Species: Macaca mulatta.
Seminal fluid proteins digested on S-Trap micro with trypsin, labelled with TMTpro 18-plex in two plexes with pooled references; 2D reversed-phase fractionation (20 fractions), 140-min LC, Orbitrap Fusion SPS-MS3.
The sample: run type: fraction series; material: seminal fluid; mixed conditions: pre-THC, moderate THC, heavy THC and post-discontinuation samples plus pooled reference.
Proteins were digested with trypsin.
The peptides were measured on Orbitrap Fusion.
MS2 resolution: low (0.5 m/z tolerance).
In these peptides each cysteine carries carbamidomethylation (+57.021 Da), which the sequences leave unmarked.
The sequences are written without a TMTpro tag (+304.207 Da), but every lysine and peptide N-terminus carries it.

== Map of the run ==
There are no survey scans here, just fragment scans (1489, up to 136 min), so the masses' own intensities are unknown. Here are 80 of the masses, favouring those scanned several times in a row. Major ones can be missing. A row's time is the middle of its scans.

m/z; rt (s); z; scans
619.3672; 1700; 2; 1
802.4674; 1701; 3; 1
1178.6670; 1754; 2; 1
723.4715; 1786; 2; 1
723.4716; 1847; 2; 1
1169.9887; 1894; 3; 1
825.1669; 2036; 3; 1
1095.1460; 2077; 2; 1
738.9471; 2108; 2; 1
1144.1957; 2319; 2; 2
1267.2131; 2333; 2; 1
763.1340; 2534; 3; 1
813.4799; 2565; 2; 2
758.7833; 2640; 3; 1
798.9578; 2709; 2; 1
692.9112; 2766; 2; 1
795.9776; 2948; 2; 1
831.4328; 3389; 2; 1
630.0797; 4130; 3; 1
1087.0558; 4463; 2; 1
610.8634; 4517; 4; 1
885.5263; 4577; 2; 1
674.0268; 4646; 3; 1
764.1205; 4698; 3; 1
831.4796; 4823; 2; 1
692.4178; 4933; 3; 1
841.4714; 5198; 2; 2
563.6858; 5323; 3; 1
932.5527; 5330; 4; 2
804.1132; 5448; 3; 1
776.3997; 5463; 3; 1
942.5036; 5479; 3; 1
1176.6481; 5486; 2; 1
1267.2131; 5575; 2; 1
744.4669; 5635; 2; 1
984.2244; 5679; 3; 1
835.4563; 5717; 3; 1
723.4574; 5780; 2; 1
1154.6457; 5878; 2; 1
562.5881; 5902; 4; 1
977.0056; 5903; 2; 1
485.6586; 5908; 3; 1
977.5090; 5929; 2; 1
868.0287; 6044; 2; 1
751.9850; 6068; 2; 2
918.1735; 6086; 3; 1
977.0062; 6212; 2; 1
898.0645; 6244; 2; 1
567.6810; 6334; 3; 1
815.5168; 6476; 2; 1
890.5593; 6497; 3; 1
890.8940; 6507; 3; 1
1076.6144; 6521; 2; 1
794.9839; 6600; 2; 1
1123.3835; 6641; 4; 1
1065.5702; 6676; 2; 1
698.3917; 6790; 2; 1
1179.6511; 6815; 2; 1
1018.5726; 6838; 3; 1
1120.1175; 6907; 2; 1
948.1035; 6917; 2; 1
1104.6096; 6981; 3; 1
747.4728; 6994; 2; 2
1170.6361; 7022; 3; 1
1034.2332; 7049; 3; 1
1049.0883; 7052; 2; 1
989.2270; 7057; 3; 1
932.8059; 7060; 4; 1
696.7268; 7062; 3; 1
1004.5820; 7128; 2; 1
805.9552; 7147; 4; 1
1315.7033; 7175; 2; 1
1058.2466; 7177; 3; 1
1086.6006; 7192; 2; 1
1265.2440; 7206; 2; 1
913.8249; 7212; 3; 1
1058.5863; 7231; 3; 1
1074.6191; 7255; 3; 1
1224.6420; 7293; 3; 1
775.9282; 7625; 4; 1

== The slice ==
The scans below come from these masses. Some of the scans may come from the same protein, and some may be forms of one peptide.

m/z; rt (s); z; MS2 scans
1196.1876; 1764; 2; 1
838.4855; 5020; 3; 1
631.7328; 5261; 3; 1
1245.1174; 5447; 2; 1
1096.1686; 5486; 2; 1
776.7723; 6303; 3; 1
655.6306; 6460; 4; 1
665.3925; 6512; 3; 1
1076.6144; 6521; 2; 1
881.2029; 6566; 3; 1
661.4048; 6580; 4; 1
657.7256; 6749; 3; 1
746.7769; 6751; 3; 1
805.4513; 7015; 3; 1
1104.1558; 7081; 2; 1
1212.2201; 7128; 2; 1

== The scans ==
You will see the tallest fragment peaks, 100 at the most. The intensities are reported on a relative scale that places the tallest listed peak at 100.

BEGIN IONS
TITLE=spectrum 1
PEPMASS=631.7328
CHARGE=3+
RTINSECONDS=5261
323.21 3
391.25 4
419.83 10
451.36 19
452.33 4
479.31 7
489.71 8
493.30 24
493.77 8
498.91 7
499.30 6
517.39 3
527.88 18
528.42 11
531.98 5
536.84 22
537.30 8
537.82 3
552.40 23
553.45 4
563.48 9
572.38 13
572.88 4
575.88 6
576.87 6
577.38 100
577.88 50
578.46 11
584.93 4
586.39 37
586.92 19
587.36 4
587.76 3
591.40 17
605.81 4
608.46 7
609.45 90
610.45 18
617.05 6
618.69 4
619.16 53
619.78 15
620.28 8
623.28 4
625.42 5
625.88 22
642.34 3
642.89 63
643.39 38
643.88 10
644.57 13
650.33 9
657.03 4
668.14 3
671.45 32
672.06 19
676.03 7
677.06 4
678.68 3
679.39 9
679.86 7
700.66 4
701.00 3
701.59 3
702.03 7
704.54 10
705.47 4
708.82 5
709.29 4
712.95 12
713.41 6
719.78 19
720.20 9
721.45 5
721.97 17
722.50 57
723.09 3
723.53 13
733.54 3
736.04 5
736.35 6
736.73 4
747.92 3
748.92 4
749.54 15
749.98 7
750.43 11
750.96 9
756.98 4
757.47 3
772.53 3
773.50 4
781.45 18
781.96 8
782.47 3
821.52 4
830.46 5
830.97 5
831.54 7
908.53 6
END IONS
Leading candidate: LIIHGFSVLGTK, very strong
Source protein: Phospholipase A1 member A (PLA1A, F6REC7)
Peak identities: 419.83 b5++, 451.36 y1+, 452.33 y1+ 13C, 493.30 b6++, 528.42 y7++, 536.84 b7++, 552.40 y2+, 553.45 y2+ 13C, 577.38 b8-H2O++, 586.39 b8++, 591.40 y3-H2O+, 609.45 y3+, 610.45 y3+ 13C, 642.89 b9++, 671.45 b10++, 712.95 b11-H2O++, 721.97 b11++, 722.50 y4+, 821.52 y5+, 908.53 y6+

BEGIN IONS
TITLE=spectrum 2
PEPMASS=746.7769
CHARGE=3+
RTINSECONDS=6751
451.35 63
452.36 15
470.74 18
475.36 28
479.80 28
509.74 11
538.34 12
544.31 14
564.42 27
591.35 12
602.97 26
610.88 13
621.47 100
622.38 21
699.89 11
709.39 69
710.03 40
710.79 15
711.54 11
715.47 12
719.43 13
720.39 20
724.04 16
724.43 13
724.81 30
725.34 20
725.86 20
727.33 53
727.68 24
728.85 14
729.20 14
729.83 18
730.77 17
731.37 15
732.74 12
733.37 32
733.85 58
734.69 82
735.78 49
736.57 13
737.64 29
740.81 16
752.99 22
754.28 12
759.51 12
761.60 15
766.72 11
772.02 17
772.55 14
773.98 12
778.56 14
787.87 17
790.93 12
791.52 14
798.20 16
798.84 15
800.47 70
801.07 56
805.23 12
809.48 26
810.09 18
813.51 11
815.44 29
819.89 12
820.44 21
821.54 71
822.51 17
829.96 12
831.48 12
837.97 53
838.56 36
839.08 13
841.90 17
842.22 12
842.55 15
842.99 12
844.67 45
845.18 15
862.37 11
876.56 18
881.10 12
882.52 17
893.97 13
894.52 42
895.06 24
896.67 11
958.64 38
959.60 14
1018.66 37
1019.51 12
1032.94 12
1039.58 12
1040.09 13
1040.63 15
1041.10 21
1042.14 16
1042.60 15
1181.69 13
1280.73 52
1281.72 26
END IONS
Leading candidate: GIPFLADYVHSLGLK, very strong
Source protein: Alpha-galactosidase (EGK_03105, G7N431)
Peak identities: 451.35 y1+, 452.36 y1+ 13C, 475.36 b2+, 564.42 y2+, 591.35 b8++, 610.88 y8++, 621.47 y3+, 622.38 y3+ 13C, 709.39 b10++, 719.43 b4+, 734.69 y4+, 735.78 y4+ 13C, 752.99 b11++, 800.47 b12-H2O++, 809.48 b12++, 821.54 y5+, 822.51 y5+ 13C, 837.97 b13++, 882.52 y13++, 894.52 b14++, 958.64 y6+, 959.60 y6+ 13C, 1018.66 b7+, 1019.51 b7+ 13C, 1181.69 b8+, 1280.73 b9+, 1281.72 b9+ 13C

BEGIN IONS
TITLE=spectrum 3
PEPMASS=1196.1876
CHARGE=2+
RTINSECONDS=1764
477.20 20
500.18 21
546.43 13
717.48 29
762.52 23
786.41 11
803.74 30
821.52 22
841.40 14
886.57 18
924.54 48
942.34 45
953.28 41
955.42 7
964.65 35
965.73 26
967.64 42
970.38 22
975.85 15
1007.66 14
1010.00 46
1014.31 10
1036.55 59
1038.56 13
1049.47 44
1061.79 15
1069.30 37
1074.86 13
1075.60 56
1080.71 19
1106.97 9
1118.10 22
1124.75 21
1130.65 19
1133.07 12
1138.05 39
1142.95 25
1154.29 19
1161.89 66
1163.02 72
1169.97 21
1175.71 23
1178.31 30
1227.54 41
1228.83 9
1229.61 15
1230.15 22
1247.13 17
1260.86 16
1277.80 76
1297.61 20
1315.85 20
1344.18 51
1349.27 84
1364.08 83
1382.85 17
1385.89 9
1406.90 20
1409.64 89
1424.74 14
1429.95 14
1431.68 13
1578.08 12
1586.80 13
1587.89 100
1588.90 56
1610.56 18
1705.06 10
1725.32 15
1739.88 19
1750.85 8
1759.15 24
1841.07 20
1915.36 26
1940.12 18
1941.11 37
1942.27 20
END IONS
Leading candidate: unknown

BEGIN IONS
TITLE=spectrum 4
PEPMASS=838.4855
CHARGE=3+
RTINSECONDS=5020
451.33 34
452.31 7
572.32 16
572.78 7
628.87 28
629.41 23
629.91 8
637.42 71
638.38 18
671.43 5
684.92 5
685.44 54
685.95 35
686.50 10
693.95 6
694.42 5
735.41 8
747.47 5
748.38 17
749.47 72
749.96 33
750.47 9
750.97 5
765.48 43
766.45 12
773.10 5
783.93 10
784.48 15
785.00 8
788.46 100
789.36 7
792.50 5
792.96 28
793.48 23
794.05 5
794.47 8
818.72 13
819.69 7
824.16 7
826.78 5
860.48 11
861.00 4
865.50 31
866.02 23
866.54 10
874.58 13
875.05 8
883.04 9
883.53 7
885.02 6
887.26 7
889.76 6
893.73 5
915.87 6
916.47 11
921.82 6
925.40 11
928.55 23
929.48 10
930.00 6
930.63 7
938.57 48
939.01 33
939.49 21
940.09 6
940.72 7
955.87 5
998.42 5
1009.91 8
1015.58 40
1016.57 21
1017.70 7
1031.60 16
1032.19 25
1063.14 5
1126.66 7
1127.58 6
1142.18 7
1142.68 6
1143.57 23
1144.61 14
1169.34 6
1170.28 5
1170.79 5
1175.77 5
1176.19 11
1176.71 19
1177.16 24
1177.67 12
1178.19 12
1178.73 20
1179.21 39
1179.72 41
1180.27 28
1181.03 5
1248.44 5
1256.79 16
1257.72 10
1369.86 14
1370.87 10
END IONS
Leading candidate: unassigned

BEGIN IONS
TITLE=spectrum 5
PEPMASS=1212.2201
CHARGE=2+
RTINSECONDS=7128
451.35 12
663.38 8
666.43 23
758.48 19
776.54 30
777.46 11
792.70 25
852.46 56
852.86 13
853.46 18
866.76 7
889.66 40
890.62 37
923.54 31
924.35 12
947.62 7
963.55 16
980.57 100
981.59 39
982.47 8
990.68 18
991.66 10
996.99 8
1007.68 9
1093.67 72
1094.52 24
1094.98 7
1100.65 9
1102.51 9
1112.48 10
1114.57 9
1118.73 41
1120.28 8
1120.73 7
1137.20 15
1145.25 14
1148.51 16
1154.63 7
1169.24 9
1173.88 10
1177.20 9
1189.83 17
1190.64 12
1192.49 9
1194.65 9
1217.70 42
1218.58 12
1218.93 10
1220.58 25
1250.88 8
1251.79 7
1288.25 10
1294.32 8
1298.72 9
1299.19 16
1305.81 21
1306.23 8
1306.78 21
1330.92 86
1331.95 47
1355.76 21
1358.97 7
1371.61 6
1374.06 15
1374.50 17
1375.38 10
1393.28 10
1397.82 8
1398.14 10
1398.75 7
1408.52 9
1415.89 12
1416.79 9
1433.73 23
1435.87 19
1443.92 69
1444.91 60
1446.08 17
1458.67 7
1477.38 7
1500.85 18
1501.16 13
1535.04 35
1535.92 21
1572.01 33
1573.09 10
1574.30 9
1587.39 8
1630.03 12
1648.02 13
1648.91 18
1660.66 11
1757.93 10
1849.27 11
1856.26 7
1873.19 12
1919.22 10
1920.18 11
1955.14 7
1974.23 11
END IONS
Leading candidate: not identified

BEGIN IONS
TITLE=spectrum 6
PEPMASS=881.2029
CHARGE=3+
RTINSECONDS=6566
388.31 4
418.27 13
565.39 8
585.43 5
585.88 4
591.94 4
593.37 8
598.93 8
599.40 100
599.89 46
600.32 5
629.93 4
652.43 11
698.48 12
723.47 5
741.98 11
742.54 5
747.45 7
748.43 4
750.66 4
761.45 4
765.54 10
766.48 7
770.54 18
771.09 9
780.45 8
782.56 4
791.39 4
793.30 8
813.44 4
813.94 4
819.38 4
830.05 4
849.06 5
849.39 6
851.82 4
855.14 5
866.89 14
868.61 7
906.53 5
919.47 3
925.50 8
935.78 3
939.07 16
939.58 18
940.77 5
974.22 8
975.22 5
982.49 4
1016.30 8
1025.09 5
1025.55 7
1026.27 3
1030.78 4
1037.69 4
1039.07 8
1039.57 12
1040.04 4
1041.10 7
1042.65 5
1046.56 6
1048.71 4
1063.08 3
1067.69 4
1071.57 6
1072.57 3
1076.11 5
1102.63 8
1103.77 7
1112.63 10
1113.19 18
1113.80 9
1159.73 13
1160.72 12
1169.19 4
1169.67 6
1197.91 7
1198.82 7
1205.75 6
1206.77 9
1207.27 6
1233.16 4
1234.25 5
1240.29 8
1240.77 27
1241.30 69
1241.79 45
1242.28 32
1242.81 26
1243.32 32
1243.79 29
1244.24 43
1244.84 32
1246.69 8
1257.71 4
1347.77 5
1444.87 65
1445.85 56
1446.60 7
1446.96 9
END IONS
Leading candidate: LFSLKPTSGPVLTVTLFGR, very strong
Source protein: Pantetheinase (EGK_15340, G7MQC4)
Peak identities: 418.27 b1+, 565.39 b2+, 593.37 y5+, 599.40 b5++, 652.43 b3+, 698.48 b7++, 741.98 b8++, 747.45 b4-H2O+, 748.43 b4-H2O+ 13C, 765.54 b4+, 766.48 b4+ 13C, 770.54 b9++, 868.61 b11++, 906.53 y8+, 939.07 y15++, 1039.57 y17++, 1102.63 y10+, 1112.63 y18++, 1159.73 y11+, 1160.72 y11+ 13C, 1197.91 b5+, 1205.75 b17++, 1234.25 b18++, 1246.69 y12+, 1347.77 y13+, 1444.87 y14+, 1445.85 y14+ 13C

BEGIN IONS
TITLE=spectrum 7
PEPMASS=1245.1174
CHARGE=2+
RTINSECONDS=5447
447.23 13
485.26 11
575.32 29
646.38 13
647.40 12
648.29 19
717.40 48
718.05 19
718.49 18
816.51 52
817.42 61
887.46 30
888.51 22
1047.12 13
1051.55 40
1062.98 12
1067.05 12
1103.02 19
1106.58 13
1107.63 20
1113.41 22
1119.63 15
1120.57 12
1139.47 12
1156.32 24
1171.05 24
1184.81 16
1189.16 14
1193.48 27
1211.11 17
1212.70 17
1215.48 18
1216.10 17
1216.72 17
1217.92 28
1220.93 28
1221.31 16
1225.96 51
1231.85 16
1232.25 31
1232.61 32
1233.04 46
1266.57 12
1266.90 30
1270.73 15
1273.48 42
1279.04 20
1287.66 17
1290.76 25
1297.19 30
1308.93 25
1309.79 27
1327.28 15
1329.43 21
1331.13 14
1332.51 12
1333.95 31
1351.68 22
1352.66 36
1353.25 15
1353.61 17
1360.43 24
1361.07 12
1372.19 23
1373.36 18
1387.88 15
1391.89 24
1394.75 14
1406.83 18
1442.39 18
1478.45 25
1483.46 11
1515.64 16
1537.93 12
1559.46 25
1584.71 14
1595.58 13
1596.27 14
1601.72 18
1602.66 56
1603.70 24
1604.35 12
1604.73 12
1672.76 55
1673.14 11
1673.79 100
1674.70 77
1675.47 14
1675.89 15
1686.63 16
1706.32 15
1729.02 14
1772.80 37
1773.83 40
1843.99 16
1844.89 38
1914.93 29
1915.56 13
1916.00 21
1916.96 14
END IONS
Leading candidate: AAQAAVASYNMGSN[+0.9840]SLYYFR, weak or AAQAAVASYN[+0.9840]MGSNSLYYFR, very weak
Source protein: Cystatin E/M (CST6, A0A5F8AIP9), if the peptide is right
Peak identities (best match): 447.23 b2+, 485.26 y3+, 575.32 b3+, 646.38 b4+, 648.29 y4+, 717.40 b5+, 816.51 b6+, 887.46 b7+, 888.51 b7+ 13C, 1107.63 y9+, 1119.63 b9-H2O+, 1352.66 y11+, 1515.64 y12+, 1584.71 y13-H2O+, 1602.66 y13+, 1603.70 y13+ 13C, 1673.79 y14+, 1674.70 y14+ 13C, 1772.80 y15+, 1773.83 y15+ 13C, 1914.93 y17+

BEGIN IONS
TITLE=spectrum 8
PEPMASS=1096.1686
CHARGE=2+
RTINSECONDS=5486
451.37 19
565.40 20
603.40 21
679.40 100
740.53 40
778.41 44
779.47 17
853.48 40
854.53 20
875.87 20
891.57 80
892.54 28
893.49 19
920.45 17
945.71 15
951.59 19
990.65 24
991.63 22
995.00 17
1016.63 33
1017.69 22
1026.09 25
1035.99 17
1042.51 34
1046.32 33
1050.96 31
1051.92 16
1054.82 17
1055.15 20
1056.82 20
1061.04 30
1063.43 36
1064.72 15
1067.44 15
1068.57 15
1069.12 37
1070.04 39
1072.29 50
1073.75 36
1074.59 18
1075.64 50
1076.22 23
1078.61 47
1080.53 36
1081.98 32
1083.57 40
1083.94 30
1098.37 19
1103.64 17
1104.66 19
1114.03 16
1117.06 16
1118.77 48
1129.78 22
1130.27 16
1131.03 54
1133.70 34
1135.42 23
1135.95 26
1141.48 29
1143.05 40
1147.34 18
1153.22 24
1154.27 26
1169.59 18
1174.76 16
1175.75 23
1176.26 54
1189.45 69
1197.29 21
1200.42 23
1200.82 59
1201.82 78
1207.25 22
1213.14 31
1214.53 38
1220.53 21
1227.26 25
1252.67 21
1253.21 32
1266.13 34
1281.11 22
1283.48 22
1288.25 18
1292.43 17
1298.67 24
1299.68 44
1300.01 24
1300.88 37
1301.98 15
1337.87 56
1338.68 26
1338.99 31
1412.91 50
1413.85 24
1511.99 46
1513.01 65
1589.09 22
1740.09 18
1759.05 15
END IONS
Leading candidate: GLQHLYALVLVNNK with an M+1 precursor, very strong
Source protein: Biglycan (BGN, F7ESZ3)
Peak identities: 451.37 y1+, 565.40 y2+, 603.40 b3+, 679.40 y3+, 740.53 b4+, 778.41 y4+, 779.47 y4+ 13C, 853.48 b5+, 854.53 b5+ 13C, 891.57 y5+, 892.54 y5+ 13C, 990.65 y6+, 1016.63 b6+, 1017.69 b6+ 13C, 1103.64 y7+, 1174.76 y8+, 1200.82 b8+, 1299.68 b9+, 1337.87 y9+, 1338.68 y9+ 13C, 1412.91 b10+, 1413.85 b10+ 13C, 1511.99 b11+, 1740.09 b13+

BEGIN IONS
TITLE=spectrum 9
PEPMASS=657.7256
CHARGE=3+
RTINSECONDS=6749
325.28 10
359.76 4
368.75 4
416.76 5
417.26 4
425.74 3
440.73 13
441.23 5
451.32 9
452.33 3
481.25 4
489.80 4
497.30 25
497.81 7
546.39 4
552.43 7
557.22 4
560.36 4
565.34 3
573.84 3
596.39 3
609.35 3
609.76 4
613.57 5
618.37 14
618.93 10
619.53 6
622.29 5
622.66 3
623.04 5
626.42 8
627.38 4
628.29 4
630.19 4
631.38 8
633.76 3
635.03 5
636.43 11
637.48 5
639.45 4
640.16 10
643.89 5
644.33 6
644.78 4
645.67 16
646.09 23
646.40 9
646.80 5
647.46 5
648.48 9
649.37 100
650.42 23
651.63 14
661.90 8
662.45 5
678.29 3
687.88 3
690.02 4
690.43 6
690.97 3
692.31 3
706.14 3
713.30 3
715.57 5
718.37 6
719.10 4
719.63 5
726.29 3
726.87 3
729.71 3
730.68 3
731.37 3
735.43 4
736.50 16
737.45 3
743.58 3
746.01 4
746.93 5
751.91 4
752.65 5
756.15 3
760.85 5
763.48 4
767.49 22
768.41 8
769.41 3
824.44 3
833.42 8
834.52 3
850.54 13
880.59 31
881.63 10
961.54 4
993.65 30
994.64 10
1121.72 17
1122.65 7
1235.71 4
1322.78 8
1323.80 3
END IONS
Leading candidate: FLAMLLQNSPTK, very strong
Source protein: Ectonucleoside triphosphate diphosphohydrolase 3 (ENTPD3, A0A5F7ZPG7)
Peak identities: 325.28 y3++, 451.32 y1+, 489.80 y6++, 497.30 b6++, 546.39 y7++, 552.43 y2+, 565.34 b2+, 618.37 b8++ or b3-H2O+, 636.43 b3+, 637.48 b3+ 13C, 649.37 y3+, 650.42 y3+ 13C, 661.90 b9++, 736.50 y4+, 737.45 y4+ 13C, 767.49 b4+, 768.41 b4+ 13C, 850.54 y5+, 880.59 b5+, 881.63 b5+ 13C, 993.65 b6+, 994.64 b6+ 13C, 1121.72 b7+, 1122.65 b7+ 13C, 1235.71 b8+, 1322.78 b9+, 1323.80 b9+ 13C

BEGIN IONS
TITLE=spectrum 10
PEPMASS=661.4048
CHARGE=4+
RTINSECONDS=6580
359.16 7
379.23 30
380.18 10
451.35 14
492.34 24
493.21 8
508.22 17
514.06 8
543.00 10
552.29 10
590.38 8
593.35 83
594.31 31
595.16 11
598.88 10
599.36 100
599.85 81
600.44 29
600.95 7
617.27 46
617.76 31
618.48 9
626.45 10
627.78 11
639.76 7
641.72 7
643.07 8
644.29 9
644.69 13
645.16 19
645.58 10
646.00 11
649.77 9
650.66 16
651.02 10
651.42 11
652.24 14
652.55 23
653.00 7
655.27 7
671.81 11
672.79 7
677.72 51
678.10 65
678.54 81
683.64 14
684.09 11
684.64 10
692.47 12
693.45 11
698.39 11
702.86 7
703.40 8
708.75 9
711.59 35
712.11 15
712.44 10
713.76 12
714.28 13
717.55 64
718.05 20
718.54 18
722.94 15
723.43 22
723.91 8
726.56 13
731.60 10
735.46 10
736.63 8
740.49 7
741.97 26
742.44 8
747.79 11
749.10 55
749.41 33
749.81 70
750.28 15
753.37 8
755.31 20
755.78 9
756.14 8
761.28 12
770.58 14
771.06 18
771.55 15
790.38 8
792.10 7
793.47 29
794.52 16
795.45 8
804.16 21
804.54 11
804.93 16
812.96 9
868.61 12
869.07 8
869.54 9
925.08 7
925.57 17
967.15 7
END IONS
Leading candidate: LFSLKPTSGPVLTVTLFGR with an M+1 precursor, very strong
Source protein: Pantetheinase (EGK_15340, G7MQC4)
Peak identities: 379.23 y3+, 380.18 y3+ 13C, 492.34 y4+, 493.21 y4+ 13C, 593.35 y5+, 594.31 y5+ 13C, 599.36 b5++, 692.47 y6+, 722.94 y14++, 770.58 b9++, 793.47 y7+, 794.52 y7+ 13C, 868.61 b11++, 925.08 b12++

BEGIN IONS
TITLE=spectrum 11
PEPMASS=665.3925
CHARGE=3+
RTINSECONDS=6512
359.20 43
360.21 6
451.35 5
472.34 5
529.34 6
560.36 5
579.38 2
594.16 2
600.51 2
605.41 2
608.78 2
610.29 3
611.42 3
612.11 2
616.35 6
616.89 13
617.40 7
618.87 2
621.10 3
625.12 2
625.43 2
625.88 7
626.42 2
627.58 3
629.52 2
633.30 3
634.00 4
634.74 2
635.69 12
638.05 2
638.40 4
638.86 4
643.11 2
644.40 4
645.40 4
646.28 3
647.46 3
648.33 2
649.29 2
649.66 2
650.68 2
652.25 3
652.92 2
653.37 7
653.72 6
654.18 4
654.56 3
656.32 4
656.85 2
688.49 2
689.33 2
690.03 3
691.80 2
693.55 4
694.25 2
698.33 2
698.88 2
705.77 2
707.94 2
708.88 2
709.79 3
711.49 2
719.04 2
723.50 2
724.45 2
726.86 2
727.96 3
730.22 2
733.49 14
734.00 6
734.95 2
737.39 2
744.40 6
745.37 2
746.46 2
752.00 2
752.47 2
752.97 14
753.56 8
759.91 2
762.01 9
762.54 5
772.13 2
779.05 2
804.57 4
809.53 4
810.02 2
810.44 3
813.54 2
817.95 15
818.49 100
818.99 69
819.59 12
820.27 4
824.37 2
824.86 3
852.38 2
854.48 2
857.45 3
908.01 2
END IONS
Leading candidate: LLIYAASSLQTGIPSR, weak
Source protein: Ig-like domain-containing protein (A0A5F7ZL98), if the peptide is right
Peak identities: 359.20 y3+, 360.21 y3+ 13C, 472.34 y4+, 529.34 y5+, 644.40 b3+, 733.49 b11++, 752.97 b12-H2O++, 762.01 b12++, 818.49 b13++

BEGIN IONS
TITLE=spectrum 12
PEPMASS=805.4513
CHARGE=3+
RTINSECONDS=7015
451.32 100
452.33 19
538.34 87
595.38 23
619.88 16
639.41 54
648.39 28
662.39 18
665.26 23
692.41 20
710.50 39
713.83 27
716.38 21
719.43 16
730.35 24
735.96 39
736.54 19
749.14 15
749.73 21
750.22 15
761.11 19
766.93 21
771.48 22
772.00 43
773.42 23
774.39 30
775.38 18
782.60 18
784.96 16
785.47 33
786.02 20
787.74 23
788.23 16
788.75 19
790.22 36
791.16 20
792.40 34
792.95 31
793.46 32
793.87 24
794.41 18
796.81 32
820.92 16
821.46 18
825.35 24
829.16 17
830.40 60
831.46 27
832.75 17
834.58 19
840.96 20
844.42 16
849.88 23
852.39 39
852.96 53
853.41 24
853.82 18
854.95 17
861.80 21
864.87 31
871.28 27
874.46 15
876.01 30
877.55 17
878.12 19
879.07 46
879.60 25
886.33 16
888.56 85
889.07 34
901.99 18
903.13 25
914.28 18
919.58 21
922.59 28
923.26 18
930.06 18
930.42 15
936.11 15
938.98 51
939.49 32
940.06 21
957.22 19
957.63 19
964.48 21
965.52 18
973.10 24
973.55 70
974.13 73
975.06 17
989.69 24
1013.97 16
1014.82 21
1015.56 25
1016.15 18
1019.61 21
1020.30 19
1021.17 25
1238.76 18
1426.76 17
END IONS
Leading candidate: ILLGLNFYGMDYATSK, strong
Source protein: Chitinase domain-containing protein 1 (CHID1, A0A5F8AK73)
Peak identities: 451.32 y1+, 452.33 y1+ 13C, 538.34 y2+, 619.88 b8++, 639.41 y3+, 648.39 b9++, 692.41 y4-H2O+, 710.50 y4+, 713.83 b10++, 771.48 b11++, 852.96 b12++, 888.56 b13++, 938.98 b14++, 973.55 b15-H2O++, 1238.76 b8+, 1426.76 b10+

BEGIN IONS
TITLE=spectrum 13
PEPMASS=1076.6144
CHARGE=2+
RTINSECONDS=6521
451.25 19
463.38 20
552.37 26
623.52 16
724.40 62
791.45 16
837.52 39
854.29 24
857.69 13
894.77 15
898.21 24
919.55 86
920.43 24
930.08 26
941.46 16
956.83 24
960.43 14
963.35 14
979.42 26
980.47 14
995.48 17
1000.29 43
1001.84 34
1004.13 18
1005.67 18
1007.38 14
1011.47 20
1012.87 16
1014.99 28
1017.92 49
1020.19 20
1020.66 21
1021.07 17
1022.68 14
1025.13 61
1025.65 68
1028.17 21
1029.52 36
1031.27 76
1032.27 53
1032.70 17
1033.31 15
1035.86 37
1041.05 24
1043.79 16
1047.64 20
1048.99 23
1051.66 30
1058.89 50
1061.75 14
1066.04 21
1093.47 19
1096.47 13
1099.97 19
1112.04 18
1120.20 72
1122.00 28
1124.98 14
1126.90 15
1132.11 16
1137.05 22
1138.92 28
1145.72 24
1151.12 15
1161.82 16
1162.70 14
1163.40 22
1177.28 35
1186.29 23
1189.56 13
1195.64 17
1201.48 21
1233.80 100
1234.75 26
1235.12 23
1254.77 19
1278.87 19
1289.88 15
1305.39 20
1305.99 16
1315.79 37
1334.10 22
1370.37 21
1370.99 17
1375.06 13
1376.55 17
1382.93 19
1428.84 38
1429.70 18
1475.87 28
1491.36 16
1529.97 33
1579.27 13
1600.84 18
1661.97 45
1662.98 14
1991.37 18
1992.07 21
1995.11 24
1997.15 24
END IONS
Leading candidate: WWGGQPLWITATK, very strong
Source protein: Autotaxin (ENPP2, F6YGP1)
Peak identities: 451.25 y1+, 463.38 a1+, 552.37 y2+, 623.52 y3+, 724.40 y4+, 791.45 b4+, 837.52 y5+, 919.55 b5+, 920.43 b5+ 13C, 1005.67 y6-H2O+, 1233.80 y8+, 1234.75 y8+ 13C, 1315.79 b8+, 1428.84 b9+, 1429.70 b9+ 13C, 1475.87 y11+, 1529.97 b10+, 1600.84 b11+, 1661.97 y12+, 1662.98 y12+ 13C

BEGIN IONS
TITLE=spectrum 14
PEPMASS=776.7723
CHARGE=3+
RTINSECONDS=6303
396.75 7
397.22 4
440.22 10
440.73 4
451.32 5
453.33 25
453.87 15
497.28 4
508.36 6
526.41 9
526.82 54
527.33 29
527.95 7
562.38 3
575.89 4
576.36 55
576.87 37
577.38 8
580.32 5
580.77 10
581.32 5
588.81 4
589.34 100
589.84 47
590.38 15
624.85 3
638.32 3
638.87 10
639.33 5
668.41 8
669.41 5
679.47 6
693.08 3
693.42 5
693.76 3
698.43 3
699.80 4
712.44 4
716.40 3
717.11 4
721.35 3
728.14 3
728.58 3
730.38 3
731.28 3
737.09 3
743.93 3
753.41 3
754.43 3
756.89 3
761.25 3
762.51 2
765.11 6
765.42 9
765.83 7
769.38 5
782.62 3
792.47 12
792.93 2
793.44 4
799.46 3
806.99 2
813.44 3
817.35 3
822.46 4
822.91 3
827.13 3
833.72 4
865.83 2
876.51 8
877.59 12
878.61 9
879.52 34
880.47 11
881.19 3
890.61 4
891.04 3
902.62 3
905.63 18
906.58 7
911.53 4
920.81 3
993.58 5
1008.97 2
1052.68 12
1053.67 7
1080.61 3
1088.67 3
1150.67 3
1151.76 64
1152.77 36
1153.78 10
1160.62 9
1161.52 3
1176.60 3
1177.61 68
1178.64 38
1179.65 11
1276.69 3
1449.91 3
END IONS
Leading candidate: VQFLLFVPSNPNCGK, very strong
Source protein: Phospholipase A1 member A (PLA1A, F6REC7)
Peak identities: 440.22 y5++, 451.32 y1+, 453.33 b5++, 508.36 y2+, 526.82 b6++, 576.36 b7++, 589.34 y8++, 638.87 y9++, 679.47 b3+, 712.44 y10++, 765.42 y4-NH3+, 792.47 b4+, 877.59 a5+, 879.52 y5+, 880.47 y5+ 13C, 905.63 b5+, 906.58 b5+ 13C, 993.58 y6+, 1052.68 b6+, 1053.67 b6+ 13C, 1080.61 y7+, 1151.76 b7+, 1152.77 b7+ 13C, 1160.62 y8-NH3+, 1161.52 y8-NH3+ 13C, 1177.61 y8+, 1178.64 y8+ 13C, 1276.69 y9+, 1449.91 b10+

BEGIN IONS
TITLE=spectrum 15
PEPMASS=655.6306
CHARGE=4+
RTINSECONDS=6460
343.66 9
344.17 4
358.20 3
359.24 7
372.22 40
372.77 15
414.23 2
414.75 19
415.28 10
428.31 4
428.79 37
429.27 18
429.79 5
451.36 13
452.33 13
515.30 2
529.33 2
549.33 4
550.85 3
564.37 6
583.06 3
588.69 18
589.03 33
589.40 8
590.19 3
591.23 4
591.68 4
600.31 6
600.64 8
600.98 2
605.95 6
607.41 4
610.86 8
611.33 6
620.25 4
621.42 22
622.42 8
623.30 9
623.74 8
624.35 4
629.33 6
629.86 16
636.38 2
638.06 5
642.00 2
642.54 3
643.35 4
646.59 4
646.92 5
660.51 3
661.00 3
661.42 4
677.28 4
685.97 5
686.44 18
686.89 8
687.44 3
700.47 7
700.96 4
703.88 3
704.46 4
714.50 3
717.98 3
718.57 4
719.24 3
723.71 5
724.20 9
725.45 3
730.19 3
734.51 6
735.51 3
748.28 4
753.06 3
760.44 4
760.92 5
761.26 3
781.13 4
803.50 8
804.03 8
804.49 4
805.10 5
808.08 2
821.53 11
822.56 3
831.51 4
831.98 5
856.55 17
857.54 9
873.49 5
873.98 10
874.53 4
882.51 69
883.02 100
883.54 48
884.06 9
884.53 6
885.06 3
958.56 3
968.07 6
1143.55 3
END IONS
Compared with scan 2, the neutral mass is about 381.18 Da heavier. Shared peaks include scan 2's y1+, y2+, y3+, y4+, y5+ and y13++. Shifted by that mass: that scan's b2+ to 856.55 (b5+ here).
Leading candidate: FPHGIPFLADYVHSLGLK, very strong
Source protein: Alpha-galactosidase (EGK_03105, G7N431)
Peak identities: 343.66 b3++, 372.22 b4++, 428.79 b5++, 451.36 y1+, 452.33 b1+, 549.33 b2+, 564.37 y2+, 589.03 y13+++, 621.42 y3+, 622.42 y3+ 13C, 686.44 b3+, 725.45 b4-H2O+, 734.51 y4+, 735.51 y4+ 13C, 760.44 y11++, 803.50 y5-H2O+, 821.53 y5+, 822.56 y5+ 13C, 856.55 b5+, 857.54 b5+ 13C, 882.51 y13++

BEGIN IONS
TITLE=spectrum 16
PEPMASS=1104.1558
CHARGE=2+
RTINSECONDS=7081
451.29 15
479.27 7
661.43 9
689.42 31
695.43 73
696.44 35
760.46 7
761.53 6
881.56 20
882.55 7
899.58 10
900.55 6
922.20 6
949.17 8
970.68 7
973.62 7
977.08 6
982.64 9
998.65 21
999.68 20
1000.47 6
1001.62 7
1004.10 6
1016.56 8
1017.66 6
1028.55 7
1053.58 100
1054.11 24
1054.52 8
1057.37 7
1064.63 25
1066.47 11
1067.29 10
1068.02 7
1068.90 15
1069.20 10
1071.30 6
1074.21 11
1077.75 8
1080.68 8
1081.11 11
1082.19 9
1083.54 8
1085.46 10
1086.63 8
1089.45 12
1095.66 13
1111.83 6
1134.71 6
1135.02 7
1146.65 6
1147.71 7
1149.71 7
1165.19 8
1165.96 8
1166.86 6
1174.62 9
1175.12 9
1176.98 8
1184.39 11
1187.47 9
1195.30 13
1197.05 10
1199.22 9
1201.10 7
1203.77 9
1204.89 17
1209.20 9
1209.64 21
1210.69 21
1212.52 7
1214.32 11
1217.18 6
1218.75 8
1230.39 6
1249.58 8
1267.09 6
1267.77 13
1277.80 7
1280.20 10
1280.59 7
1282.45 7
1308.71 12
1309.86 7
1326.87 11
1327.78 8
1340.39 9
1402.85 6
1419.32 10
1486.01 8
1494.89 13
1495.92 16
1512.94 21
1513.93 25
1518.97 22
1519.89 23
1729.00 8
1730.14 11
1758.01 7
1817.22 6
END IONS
Leading candidate: SSPLPLVLNTWPFK, very strong
Source protein: N(4)-(Beta-N-acetylglucosaminyl)-L-asparaginase (AGA, H9EXP4)
Peak identities: 451.29 y1+ or a2+, 479.27 b2+, 661.43 a4+, 689.42 b4+, 695.43 y3+, 696.44 y3+ 13C, 881.56 y4+ or b6-H2O+, 899.58 b6+, 900.55 b6+ 13C, 970.68 a7+, 982.64 y5+, 998.65 b7+, 1111.83 b8+, 1209.64 y7+, 1308.71 y8+ or b10-H2O+, 1326.87 b10+, 1327.78 b10+ 13C, 1494.89 b11-H2O+, 1495.92 b11-NH3+, 1512.94 b11+, 1513.93 b11+ 13C, 1518.97 y10+, 1519.89 y10+ 13C

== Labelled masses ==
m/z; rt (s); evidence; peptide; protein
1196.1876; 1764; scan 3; unlabelled; -
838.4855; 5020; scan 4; unlabelled; -
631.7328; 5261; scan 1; LIIHGFSVLGTK; PLA1A
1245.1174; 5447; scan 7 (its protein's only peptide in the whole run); AAQAAVASYNMGSN[+0.9840]SLYYFR (only a guess); CST6, if the peptide is right (rests on one peptide)
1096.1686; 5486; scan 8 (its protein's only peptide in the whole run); GLQHLYALVLVNNK with an M+1 precursor; BGN (rests on one peptide)
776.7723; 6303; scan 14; VQFLLFVPSNPNCGK; PLA1A
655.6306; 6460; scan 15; FPHGIPFLADYVHSLGLK; Alpha-galactosidase (G7N431)
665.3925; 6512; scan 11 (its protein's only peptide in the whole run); LLIYAASSLQTGIPSR (uncertain); Ig-like domain-containing protein (A0A5F7ZL98), if the peptide is right (rests on one peptide)
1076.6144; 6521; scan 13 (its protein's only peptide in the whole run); WWGGQPLWITATK; ENPP2 (rests on one peptide)
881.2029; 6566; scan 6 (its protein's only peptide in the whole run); LFSLKPTSGPVLTVTLFGR; Pantetheinase (G7MQC4) (rests on one peptide)
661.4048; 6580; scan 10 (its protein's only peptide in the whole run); LFSLKPTSGPVLTVTLFGR with an M+1 precursor; Pantetheinase (G7MQC4) (rests on one peptide)
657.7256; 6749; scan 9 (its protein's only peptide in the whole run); FLAMLLQNSPTK; ENTPD3 (rests on one peptide)
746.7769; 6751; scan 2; GIPFLADYVHSLGLK; Alpha-galactosidase (G7N431)
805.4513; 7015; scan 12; ILLGLNFYGMDYATSK; CHID1
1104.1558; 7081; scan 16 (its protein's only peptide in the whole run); SSPLPLVLNTWPFK; AGA (rests on one peptide)
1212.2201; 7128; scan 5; unlabelled; -

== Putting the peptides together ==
- Scans 1 and 14: 2 peptides of Phospholipase A1 member A (PLA1A, F6REC7). These scans cover residues 51-65 and 86-97 of its 498 residues.
- Scans 2 and 15: 2 peptides of Alpha-galactosidase (EGK_03105, G7N431). These scans cover residues 98-115 of its 420 residues.